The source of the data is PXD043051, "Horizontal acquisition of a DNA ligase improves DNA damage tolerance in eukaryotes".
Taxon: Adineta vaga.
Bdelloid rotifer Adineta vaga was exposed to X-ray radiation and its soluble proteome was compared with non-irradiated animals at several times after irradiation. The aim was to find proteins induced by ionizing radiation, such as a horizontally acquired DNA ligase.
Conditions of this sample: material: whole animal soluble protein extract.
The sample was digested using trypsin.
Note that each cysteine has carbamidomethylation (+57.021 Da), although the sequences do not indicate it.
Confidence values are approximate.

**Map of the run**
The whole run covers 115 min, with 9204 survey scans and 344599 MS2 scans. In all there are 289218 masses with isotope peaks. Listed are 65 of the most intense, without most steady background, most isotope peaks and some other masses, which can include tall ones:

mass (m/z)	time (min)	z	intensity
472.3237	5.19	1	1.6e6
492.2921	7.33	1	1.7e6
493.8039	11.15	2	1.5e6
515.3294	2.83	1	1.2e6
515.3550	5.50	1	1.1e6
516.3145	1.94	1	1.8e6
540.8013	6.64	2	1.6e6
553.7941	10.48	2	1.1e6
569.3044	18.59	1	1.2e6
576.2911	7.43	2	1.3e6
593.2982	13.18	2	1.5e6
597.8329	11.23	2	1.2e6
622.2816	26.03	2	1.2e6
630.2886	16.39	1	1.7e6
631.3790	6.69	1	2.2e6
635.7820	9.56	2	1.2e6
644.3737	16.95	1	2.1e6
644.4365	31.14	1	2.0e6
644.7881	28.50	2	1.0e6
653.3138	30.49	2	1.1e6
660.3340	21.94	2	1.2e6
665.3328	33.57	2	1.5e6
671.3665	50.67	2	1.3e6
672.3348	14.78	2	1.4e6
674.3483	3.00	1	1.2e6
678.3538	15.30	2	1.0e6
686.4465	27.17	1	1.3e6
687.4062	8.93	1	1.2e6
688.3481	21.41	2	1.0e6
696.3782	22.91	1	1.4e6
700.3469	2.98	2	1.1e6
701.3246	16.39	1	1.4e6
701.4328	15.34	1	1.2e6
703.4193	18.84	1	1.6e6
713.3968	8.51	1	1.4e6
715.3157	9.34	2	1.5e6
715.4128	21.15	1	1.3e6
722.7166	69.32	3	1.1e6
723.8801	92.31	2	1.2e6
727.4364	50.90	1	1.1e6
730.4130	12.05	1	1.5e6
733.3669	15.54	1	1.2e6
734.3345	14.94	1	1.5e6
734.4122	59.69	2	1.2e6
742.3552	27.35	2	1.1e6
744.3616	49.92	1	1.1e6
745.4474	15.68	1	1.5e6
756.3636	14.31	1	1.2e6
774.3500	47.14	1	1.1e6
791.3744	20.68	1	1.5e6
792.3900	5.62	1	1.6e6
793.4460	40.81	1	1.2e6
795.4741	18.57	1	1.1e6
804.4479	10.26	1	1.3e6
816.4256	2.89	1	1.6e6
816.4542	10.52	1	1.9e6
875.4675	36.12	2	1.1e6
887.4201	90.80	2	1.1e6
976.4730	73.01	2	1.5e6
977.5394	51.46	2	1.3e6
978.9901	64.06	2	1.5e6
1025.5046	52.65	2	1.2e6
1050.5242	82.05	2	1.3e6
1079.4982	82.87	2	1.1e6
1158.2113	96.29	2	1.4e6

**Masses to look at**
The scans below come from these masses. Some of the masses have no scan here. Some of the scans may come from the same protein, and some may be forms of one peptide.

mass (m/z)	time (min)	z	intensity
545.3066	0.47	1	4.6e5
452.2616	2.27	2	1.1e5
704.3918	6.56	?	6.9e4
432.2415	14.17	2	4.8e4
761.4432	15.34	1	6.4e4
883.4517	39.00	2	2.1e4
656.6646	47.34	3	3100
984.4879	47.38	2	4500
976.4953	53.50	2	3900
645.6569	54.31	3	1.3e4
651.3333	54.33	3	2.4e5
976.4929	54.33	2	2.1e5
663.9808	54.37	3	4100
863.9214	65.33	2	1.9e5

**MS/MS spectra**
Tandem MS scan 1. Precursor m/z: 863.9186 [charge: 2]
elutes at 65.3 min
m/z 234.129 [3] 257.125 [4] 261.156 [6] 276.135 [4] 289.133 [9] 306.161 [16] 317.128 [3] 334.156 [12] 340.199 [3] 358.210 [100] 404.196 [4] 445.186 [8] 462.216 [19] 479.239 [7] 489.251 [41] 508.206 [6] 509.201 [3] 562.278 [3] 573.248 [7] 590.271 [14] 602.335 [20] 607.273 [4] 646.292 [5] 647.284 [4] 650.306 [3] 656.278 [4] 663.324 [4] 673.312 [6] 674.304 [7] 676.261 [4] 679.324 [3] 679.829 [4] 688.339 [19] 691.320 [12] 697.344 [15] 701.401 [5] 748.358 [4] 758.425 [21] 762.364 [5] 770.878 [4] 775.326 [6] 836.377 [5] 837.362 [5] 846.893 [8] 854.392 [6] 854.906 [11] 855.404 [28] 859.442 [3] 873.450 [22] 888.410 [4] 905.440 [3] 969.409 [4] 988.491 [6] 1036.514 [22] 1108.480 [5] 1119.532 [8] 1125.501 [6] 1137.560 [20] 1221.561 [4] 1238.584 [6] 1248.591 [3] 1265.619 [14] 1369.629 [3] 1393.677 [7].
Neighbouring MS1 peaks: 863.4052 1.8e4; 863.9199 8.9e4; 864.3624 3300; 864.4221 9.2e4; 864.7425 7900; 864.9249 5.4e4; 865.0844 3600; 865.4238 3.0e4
Proposed sequence: WFQQTYDGVIMPGGK
Confidence: 99%
Source protein: Ribosomal protein L11 (B3G4T3, Adineta vaga)
Fragment ions: 257.125: internal QQ; 261.156: y_3; 276.135: internal FQ; 306.161: a_2; 334.156: b_2; 340.199: y_4-H2O; 358.210: y_4; 404.196: internal FQQ; 445.186: b_3-NH3; 462.216: b_3; 489.251: y_5; 508.206: internal QTYD; 562.278: a_4; 573.248: b_4-NH3; 590.271: b_4; 602.335: y_6; 663.324: a_5; 673.312: b_5-H2O; 688.339: y_13-H2O^2+; 691.320: b_5; 697.344: y_13^2+; 701.401: y_7; 758.425: y_8; 762.364: y_14-NH3^2+; 770.878: y_14^2+; 836.377: b_6-H2O; 837.362: b_6-NH3; 854.392: b_6; 854.906: parent-H2O^2+; 855.404: parent-NH3^2+; 873.450: y_9; 969.409: b_7; 1036.514: y_10; 1108.480: b_9-NH3; 1125.501: b_9; 1137.560: y_11; 1221.561: b_10-NH3; 1238.584: b_10; 1248.591: y_12-NH3; 1265.619: y_12; 1369.629: b_11; 1393.677: y_13

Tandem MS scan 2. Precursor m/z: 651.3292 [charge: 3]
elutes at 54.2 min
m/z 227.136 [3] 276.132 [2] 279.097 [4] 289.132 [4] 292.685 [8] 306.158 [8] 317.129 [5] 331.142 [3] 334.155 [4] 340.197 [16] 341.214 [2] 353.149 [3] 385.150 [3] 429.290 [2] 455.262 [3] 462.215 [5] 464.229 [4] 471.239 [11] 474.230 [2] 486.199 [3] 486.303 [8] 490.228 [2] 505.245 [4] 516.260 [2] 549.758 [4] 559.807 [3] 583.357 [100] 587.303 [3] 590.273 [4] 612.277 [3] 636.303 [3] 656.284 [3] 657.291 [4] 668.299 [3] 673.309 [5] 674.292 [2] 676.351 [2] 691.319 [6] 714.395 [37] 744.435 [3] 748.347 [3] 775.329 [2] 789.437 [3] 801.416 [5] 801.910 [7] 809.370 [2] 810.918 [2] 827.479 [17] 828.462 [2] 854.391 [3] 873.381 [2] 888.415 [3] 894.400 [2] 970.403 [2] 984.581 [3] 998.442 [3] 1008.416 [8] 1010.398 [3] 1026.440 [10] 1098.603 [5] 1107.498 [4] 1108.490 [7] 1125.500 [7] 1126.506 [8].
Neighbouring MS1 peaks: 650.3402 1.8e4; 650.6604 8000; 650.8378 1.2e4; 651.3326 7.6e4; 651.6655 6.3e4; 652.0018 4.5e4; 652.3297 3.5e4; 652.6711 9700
Compared with scan 1, this peptide measures about 225.14 Da heavier. Recurring here: that scan's b_2, b_3, b_4, b_5, b_6 and b_9. Shifted by that mass: scan 1's y_3 to 486.303 (y_5 here), y_4 to 583.357 (y_6 here), y_5 to 714.395 (y_7 here), y_6 to 827.479 (y_8 here), y_9 to 1098.603 (y_11 here).
Proposed sequence: WFQQTYDGVIMPGGKPK
Confidence: 99%
Source protein: Ribosomal protein L11 (B3G4T3, Adineta vaga)
Fragment ions: 227.136: y_2-NH3; 276.132: internal FQ; 279.097: internal YD; 306.158: a_2; 334.155: b_2; 340.197: internal PGGK; 455.262: y_9-NH3^2+; 462.215: b_3; 486.303: y_5; 583.357: y_6; 590.273: b_4; 673.309: b_5-H2O; 674.292: b_5-NH3; 691.319: b_5; 714.395: y_7; 827.479: y_8; 854.391: b_6; 998.442: a_8; 1008.416: b_8-H2O; 1026.440: b_8; 1098.603: y_11; 1107.498: b_9-H2O; 1125.500: b_9; 1126.506: b_9 iso1

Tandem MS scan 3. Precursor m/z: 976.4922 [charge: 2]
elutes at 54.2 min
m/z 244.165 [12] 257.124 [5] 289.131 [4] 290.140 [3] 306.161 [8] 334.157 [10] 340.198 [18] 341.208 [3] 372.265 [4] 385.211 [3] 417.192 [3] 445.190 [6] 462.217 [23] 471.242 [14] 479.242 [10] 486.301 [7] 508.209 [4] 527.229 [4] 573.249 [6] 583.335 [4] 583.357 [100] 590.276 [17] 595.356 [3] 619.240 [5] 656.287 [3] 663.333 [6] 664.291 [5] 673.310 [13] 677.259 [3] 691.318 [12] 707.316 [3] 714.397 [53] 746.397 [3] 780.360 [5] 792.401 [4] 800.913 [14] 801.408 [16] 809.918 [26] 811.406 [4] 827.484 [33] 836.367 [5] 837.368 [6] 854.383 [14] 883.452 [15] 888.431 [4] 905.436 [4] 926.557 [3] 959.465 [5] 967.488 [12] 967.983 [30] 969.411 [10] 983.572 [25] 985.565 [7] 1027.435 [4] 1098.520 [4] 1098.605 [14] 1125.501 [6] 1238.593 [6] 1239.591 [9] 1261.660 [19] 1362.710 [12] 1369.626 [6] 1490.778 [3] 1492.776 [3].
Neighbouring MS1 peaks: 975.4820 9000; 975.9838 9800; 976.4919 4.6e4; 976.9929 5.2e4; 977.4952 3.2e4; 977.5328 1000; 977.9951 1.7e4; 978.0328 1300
Same neutral mass as scan 2, at another charge and at about the same time. The peaks in common include that scan's b_5, b_6, b_9, y_5, y_6, y_7, y_8 and y_11.
Proposed sequence: WFQQTYDGVIMPGGKPK
Confidence: 99%
Source protein: Ribosomal protein L11 (B3G4T3, Adineta vaga)
Fragment ions: 244.165: y_2; 257.124: internal QQ; 306.161: a_2; 334.157: b_2; 340.198: internal PGGK; 372.265: y_3; 385.211: internal DGVI; 445.190: b_3-NH3; 462.217: b_3; 486.301: y_5; 573.249: b_4-NH3; 583.357: y_6; 590.276: b_4; 673.310: b_5-H2O; 691.318: b_5; 714.397: y_7; 800.913: y_15-H2O^2+; 801.408: y_15-NH3^2+; 809.918: y_15^2+; 827.484: y_8; 836.367: b_6-H2O; 837.368: b_6-NH3; 854.383: b_6; 883.452: y_16^2+; 926.557: y_9; 967.488: parent-H2O^2+; 967.983: parent-NH3^2+; 969.411: b_7; 983.572: y_10; 1098.605: y_11; 1125.501: b_9; 1238.593: b_10; 1261.660: y_12; 1362.710: y_13; 1369.626: b_11; 1490.778: y_14

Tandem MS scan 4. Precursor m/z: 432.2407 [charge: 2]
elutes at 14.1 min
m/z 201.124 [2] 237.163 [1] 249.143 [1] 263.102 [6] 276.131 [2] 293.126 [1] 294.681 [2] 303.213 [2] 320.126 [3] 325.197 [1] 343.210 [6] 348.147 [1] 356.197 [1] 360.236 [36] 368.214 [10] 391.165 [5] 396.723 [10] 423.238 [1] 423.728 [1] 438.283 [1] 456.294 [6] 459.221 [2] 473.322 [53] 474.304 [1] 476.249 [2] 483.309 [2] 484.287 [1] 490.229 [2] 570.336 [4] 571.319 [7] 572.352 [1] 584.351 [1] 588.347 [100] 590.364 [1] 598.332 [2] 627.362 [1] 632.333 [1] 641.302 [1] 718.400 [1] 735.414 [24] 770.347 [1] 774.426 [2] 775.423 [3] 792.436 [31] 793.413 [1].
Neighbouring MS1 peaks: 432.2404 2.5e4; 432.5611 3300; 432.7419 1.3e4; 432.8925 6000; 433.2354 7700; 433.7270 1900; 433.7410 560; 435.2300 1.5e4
Proposed sequence: AGFDIGKR
Confidence: 99%
Source protein: Ribosomal protein L11 (B3G4T3, Adineta vaga)
Fragment ions: 237.163: y_4^2+; 263.102: internal FD; 276.131: b_3; 294.681: y_5^2+; 303.213: y_2; 320.126: internal GFD; 343.210: y_3-NH3; 360.236: y_3; 368.214: y_6^2+; 391.165: b_4; 396.723: y_7^2+; 423.238: parent-H2O^2+; 423.728: parent-NH3^2+; 456.294: y_4-NH3; 473.322: y_4; 570.336: y_5-H2O; 571.319: y_5-NH3; 588.347: y_5; 718.400: y_6-NH3; 735.414: y_6; 774.426: y_7-H2O; 775.423: y_7-NH3; 792.436: y_7

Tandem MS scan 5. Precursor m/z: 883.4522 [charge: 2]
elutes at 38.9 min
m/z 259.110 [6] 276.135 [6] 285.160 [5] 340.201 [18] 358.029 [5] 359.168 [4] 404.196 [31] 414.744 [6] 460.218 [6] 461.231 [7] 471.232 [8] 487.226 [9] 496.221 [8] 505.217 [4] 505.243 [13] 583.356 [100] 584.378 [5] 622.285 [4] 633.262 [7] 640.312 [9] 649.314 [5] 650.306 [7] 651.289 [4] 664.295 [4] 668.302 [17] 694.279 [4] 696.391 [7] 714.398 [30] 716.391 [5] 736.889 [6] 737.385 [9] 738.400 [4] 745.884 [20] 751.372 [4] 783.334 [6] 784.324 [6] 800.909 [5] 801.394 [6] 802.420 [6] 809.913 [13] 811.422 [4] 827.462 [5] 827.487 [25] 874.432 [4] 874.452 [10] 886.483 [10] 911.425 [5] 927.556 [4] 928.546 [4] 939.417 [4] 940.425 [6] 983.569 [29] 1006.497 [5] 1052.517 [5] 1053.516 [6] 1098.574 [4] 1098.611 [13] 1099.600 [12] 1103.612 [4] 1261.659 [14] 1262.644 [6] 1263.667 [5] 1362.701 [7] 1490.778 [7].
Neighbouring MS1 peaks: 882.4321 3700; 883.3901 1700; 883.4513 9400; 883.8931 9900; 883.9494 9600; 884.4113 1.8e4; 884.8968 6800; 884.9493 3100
Against scan 2, the neutral mass is about 186.08 Da lighter. Shared peaks include that scan's y_6, y_7, y_8 and y_11. Shifted by that mass: that scan's b_3 to 276.135 (b_2 here), b_4 to 404.196 (b_3 here), b_5 to 505.243 (b_4 here), b_6 to 668.302 (b_5 here), b_9 to 939.417 (b_8 here).
Proposed sequence: FQQTYDGVIMPGGKPK
Confidence: 99%
Source protein: Ribosomal protein L11 (B3G4T3, Adineta vaga)
Fragment ions: 259.110: b_2-NH3; 276.135: b_2; 340.201: internal PGGK; 404.196: b_3; 487.226: b_4-H2O; 505.243: b_4; 583.356: y_6; 640.312: a_5; 651.289: b_5-NH3; 668.302: b_5; 714.398: y_7; 736.889: y_14-H2O^2+; 737.385: y_14-NH3^2+; 745.884: y_14^2+; 783.334: b_6; 800.909: y_15-H2O^2+; 801.394: b_15-H2O^2+; 809.913: y_15^2+; 827.487: y_8; 874.452: parent-H2O^2+; 911.425: a_8; 939.417: b_8; 983.569: y_10; 1052.517: b_9; 1053.516: b_9 iso1; 1098.611: y_11; 1261.659: y_12; 1362.701: y_13; 1490.778: y_14

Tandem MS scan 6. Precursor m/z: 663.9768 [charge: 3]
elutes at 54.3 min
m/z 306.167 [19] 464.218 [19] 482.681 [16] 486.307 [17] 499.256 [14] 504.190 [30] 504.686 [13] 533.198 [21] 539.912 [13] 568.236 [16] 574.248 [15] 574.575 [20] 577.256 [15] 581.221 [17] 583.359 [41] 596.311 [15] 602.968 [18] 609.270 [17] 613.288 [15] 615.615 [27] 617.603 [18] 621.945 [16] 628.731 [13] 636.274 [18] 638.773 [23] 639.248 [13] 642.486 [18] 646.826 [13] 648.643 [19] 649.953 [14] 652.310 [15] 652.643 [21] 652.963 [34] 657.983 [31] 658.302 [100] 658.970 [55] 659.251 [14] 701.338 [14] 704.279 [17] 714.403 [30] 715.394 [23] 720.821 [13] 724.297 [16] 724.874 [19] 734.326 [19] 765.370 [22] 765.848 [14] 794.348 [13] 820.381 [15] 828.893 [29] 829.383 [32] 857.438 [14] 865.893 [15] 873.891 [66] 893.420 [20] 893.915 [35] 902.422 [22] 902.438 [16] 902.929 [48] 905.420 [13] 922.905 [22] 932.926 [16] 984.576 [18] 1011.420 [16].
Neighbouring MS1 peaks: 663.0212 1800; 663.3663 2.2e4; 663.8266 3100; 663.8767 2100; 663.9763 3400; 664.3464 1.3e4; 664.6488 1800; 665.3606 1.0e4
Proposed sequence: WFQQTYDGVIMPGGKPK and a calcium ion in place of two protons (+37.947 Da), position not fixed by the fragments
Confidence: 40%
Source protein: Ribosomal protein L11 (B3G4T3, Adineta vaga), if the peptide is right
Fragment ions: 486.307: y_5; 583.359: y_6; 657.983: parent-H2O^3+; 658.302: parent-NH3^3+; 714.403: y_7; 820.381: y_15-NH3^2+; 828.893: y_15^2+; 873.891: b_15^2+; 893.420: y_16-H2O^2+; 893.915: y_16-NH3^2+; 902.422: y_16^2+

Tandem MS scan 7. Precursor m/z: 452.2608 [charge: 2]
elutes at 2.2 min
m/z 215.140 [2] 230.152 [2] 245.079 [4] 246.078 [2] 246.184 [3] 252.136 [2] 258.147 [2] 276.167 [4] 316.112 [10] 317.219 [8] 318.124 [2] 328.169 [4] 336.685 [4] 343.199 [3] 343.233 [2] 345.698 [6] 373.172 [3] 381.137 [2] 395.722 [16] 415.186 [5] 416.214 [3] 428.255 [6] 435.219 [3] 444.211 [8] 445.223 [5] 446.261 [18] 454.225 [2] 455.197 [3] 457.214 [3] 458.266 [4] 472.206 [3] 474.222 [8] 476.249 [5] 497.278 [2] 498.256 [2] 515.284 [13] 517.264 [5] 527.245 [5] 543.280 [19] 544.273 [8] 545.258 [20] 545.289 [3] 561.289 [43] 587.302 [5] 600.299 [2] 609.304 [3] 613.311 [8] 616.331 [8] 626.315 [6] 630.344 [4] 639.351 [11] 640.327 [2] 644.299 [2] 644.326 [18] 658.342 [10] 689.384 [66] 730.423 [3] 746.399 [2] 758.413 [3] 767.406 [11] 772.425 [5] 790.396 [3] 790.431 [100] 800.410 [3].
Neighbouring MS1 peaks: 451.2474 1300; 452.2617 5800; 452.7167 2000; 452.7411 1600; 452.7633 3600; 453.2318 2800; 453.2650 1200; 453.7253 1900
Proposed sequence: ITKDEAVK
Confidence: 99%
Source protein: Ribosomal protein L11 (B3G4T3, Adineta vaga)
Fragment ions: 215.140: b_2; 230.152: internal TK; 245.079: internal DE; 246.184: y_2; 316.112: internal DEA; 317.219: y_3; 336.685: y_6-NH3^2+; 343.233: b_3; 373.172: internal KDE; 395.722: y_7^2+; 415.186: internal DEAV; 428.255: y_4-H2O; 444.211: internal KDEA; 446.261: y_4; 458.266: b_4; 474.222: internal TKDE; 543.280: y_5-H2O; 561.289: y_5; 587.302: b_5; 630.344: a_6; 640.327: b_6-H2O; 658.342: b_6; 689.384: y_6; 772.425: y_7-H2O; 790.431: y_7

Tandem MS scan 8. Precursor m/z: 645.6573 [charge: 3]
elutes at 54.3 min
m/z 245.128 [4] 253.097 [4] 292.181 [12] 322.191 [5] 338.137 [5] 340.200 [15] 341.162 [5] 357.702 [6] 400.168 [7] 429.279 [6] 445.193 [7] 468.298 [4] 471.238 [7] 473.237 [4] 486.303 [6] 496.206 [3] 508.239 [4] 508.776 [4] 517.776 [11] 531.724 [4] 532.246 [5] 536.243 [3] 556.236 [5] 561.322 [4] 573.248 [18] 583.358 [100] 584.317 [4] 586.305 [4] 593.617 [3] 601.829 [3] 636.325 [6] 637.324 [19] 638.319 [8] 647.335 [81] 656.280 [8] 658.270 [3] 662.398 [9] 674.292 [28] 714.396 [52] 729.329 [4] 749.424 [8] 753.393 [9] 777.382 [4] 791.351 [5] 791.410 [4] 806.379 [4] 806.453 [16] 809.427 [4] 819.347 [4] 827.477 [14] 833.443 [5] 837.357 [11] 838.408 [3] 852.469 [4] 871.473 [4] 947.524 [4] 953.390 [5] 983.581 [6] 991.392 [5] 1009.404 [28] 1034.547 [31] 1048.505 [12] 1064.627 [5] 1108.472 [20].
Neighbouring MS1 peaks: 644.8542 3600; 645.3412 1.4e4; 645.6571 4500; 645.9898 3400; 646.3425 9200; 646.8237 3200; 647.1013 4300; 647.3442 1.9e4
Proposed sequence: WFQ[Ammonia-loss]QTYDGVIMPGGKPK
Confidence: 45%
Runners-up: WFQQ[Ammonia-loss]TYDGVIMPGGKPK (30%)
The site of the modification is ambiguous.
Source protein: Ribosomal protein L11 (B3G4T3, Adineta vaga), if the peptide is right
Fragment ions, assuming the first: 292.181: y_6^2+; 340.200: internal PGGK; 357.702: y_7^2+; 429.279: y_4; 445.193: b_3; 486.303: y_5; 573.248: b_4; 583.358: y_6; 656.280: b_5-H2O; 674.292: b_5; 714.396: y_7; 819.347: b_6-H2O; 827.477: y_8; 837.357: b_6; 983.581: y_10; 991.392: b_8-H2O; 1009.404: b_8; 1108.472: b_9

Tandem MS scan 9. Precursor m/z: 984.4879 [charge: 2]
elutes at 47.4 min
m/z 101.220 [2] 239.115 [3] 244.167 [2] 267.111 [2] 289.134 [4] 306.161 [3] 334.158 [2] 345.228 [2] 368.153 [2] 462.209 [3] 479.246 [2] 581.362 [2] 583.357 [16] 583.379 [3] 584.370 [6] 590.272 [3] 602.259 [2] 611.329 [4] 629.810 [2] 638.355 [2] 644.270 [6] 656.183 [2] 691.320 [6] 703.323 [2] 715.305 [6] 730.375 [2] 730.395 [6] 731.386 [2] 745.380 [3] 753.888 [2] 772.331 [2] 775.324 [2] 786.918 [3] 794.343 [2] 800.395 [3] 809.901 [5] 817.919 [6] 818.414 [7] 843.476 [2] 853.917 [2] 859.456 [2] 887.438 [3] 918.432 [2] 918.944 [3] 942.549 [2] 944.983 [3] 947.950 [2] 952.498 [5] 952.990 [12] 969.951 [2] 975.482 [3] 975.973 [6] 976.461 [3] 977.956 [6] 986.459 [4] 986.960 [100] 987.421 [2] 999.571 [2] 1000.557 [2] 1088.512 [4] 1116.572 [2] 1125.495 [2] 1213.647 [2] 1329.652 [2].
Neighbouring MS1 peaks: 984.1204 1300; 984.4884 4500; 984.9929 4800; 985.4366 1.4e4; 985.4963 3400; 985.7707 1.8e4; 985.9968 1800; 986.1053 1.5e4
Compared with scan 3, this peptide measures about 15.99 Da heavier. Shared peaks include that scan's b_2, b_3, b_4, b_5, b_9, y_2 and y_6. Moved by the same mass, divided by the ion's charge: scan 3's y_7 to 730.395, y_8 to 843.476, y_9 to 942.549, y_10 to 999.571, y_15^2+ to 817.919.
Proposed sequence: WFQQTYDGVIM[Oxidation]PGGKPK
Confidence: 99%
Source protein: Ribosomal protein L11 (B3G4T3, Adineta vaga)
Fragment ions: 244.167: y_2; 306.161: a_2; 334.158: b_2; 462.209: b_3; 583.357: y_6; 590.272: b_4; 691.320: b_5; 730.395: y_7; 745.380: y_14-NH3^2+; 753.888: y_14^2+; 817.919: y_15^2+; 818.414: y_15^2+ iso1; 843.476: y_8; 853.917: b_15-H2O^2+; 942.549: y_9; 952.498: parent-CH4SO^2+; 975.482: parent-H2O^2+; 975.973: parent-NH3^2+; 999.571: y_10; 1125.495: b_9

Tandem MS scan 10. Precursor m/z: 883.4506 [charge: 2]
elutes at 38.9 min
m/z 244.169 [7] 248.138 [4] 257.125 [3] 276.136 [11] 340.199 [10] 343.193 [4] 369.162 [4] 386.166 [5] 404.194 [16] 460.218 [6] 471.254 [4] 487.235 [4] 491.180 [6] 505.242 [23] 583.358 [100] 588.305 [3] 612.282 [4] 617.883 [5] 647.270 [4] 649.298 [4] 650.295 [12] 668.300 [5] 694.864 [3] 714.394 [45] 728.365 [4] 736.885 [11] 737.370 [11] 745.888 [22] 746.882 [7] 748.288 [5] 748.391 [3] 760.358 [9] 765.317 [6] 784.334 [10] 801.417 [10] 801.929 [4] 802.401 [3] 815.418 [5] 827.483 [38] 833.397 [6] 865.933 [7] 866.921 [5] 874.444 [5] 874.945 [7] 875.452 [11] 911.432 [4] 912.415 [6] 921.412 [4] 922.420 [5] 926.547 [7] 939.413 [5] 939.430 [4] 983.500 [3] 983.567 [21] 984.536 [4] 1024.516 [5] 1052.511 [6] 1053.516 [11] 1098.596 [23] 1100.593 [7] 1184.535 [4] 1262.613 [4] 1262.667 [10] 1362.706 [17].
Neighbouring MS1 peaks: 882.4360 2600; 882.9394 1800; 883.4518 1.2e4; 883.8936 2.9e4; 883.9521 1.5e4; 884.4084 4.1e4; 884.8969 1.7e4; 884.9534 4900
Same precursor as scan 5 and at about the same time. The peaks in common include that scan's b_9, y_6, y_7, y_8, y_10, y_11, y_13 and y_14^2+.
Proposed sequence: FQQTYDGVIMPGGKPK
Confidence: 99%
Source protein: Ribosomal protein L11 (B3G4T3, Adineta vaga)
Fragment ions: 244.169: y_2; 248.138: a_2; 257.125: internal QQ; 276.136: b_2; 340.199: internal PGGK; 404.194: b_3; 487.235: b_4-H2O; 505.242: b_4; 583.358: y_6; 650.295: b_5-H2O; 668.300: b_5; 714.394: y_7; 736.885: y_14-H2O^2+; 737.370: y_14-NH3^2+; 745.888: y_14^2+; 765.317: b_6-H2O; 801.417: y_15-NH3^2+; 827.483: y_8; 874.444: parent-H2O^2+; 874.945: parent-NH3^2+; 875.452: parent-NH3^2+ iso1; 911.432: a_8; 921.412: b_8-H2O; 926.547: y_9; 939.413: b_8; 983.567: y_10; 1024.516: a_9; 1052.511: b_9; 1098.596: y_11; 1362.706: y_13

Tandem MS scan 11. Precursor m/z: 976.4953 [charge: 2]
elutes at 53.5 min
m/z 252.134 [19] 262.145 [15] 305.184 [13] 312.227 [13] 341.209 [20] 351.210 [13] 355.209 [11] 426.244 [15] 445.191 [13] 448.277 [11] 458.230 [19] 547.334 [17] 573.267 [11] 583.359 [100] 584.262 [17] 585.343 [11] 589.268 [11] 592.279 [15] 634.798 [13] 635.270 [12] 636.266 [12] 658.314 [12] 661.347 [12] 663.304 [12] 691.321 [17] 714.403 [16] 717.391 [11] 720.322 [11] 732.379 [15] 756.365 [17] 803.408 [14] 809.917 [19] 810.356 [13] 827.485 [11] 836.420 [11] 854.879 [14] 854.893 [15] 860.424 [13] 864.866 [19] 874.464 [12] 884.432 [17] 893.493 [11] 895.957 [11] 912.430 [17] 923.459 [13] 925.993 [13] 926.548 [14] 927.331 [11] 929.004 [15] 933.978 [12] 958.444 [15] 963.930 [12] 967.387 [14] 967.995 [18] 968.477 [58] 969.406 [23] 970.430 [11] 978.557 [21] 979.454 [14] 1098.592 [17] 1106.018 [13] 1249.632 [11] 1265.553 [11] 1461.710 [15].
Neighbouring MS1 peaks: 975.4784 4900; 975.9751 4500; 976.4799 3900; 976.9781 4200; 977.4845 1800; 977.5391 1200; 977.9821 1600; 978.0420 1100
The same precursor as scan 3. Recurring here: that scan's b_5, b_7, y_6, y_7, y_8, y_9, y_11 and y_15^2+.
Proposed sequence: WFQQTYDGVIMPGGKPK
Confidence: 99%
Source protein: Ribosomal protein L11 (B3G4T3, Adineta vaga)
Fragment ions: 445.191: b_3-NH3; 583.359: y_6; 691.321: b_5; 714.403: y_7; 809.917: y_15^2+; 827.485: y_8; 926.548: y_9; 967.995: parent-NH3^2+; 969.406: b_7; 1098.592: y_11

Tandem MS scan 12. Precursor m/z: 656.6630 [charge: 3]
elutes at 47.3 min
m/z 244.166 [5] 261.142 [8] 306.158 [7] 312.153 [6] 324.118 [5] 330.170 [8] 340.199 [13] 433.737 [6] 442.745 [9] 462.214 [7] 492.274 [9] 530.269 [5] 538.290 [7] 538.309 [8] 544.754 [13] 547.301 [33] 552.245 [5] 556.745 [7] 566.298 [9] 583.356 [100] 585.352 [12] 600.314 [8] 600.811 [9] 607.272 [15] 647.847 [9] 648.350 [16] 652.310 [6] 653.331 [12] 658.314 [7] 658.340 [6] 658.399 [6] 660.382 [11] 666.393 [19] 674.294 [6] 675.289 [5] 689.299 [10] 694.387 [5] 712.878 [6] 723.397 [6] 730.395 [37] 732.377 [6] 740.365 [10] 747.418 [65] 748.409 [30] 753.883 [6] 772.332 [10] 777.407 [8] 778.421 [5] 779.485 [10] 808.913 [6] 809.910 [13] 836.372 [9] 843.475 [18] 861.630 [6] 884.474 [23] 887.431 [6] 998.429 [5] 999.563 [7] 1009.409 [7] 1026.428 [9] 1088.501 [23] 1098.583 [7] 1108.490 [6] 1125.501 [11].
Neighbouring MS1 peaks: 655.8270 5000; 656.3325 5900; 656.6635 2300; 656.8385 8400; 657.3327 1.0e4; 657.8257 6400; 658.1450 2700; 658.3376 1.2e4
The same neutral mass as scan 9, at another charge and at about the same time. Recurring here: that scan's b_3, b_9, y_2, y_6, y_7, y_8, y_10 and y_14^2+.
Proposed sequence: WFQQTYDGVIM[Oxidation]PGGKPK
Confidence: 90%
Source protein: Ribosomal protein L11 (B3G4T3, Adineta vaga)
Fragment ions: 244.166: y_2; 306.158: a_2; 340.199: internal PGGK; 462.214: b_3; 583.356: y_6; 666.393: y_7-CH4SO; 674.294: b_5-NH3; 730.395: y_7; 753.883: y_14^2+; 808.913: y_15-H2O^2+; 836.372: b_6-H2O; 843.475: y_8; 999.563: y_10; 1009.409: b_8-NH3; 1026.428: b_8; 1125.501: b_9

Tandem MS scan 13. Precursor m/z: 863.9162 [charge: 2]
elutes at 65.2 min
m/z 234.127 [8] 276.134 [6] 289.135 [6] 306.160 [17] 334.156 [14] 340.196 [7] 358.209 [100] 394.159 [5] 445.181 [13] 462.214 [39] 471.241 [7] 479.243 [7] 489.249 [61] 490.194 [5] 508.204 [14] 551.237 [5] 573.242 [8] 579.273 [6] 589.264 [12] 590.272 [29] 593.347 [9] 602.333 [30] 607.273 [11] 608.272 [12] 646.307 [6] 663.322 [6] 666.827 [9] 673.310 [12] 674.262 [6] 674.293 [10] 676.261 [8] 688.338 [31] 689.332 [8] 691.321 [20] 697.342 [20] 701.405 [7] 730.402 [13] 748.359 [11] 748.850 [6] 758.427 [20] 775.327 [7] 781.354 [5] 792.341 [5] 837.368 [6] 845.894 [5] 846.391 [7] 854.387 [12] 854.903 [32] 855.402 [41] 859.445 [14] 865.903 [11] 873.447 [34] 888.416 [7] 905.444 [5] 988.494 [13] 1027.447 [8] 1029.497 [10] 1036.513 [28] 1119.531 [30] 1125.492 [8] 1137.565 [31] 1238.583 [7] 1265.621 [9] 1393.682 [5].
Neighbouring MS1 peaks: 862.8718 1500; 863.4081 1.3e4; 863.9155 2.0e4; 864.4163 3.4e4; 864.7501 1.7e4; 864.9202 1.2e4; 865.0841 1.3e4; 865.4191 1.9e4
The same precursor as scan 1 and at about the same time. The peaks in common include scan 1's y_7, y_8, y_9, y_10, y_11, y_12, y_13 and y_13^2+.
Proposed sequence: WFQQTYDGVIMPGGK
Confidence: 99%
Source protein: Ribosomal protein L11 (B3G4T3, Adineta vaga)
Fragment ions: 276.134: internal FQ; 306.160: a_2; 334.156: b_2; 340.196: y_4-H2O; 358.209: y_4; 462.214: b_3; 489.249: y_5; 508.204: internal QTYD; 573.242: b_4-NH3; 590.272: b_4; 602.333: y_6; 663.322: a_5; 673.310: b_5-H2O; 674.293: b_5-NH3; 688.338: y_13-H2O^2+; 691.321: b_5; 697.342: y_13^2+; 701.405: y_7; 758.427: y_8; 854.387: b_6; 854.903: parent-H2O^2+; 855.402: parent-NH3^2+; 873.447: y_9; 1036.513: y_10; 1125.492: b_9; 1137.565: y_11; 1238.583: b_10; 1265.621: y_12; 1393.682: y_13

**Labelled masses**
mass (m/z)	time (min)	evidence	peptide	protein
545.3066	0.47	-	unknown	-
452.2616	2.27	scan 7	ITKDEAVK	Ribosomal protein L11 (B3G4T3)
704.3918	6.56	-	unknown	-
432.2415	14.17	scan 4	AGFDIGKR	Ribosomal protein L11 (B3G4T3)
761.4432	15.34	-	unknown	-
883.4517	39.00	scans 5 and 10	FQQTYDGVIMPGGKPK	Ribosomal protein L11 (B3G4T3)
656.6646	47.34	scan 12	WFQQTYDGVIM[Oxidation]PGGKPK	Ribosomal protein L11 (B3G4T3)
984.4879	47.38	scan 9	WFQQTYDGVIM[Oxidation]PGGKPK	Ribosomal protein L11 (B3G4T3)
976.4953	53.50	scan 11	WFQQTYDGVIMPGGKPK	Ribosomal protein L11 (B3G4T3)
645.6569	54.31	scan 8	WFQ[Ammonia-loss]QTYDGVIMPGGKPK (only a guess)	Ribosomal protein L11 (B3G4T3), if the peptide is right
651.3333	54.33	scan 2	WFQQTYDGVIMPGGKPK	Ribosomal protein L11 (B3G4T3)
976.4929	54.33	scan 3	WFQQTYDGVIMPGGKPK	Ribosomal protein L11 (B3G4T3)
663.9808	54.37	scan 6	WFQQTYDGVIMPGGKPK and a calcium ion in place of two protons (+37.947 Da), position not fixed by the fragments (only a guess)	Ribosomal protein L11 (B3G4T3), if the peptide is right
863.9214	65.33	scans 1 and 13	WFQQTYDGVIMPGGK	Ribosomal protein L11 (B3G4T3)

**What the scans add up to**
- Scans 1, 2, 3, 4, 5, 7, 9, 10, 11, 12 and 13: 5 peptides of Ribosomal protein L11 (B3G4T3, Adineta vaga). These scans cover residues 164-171 and 184-208 of its 214 residues. Scans 6 and 8 may belong here too.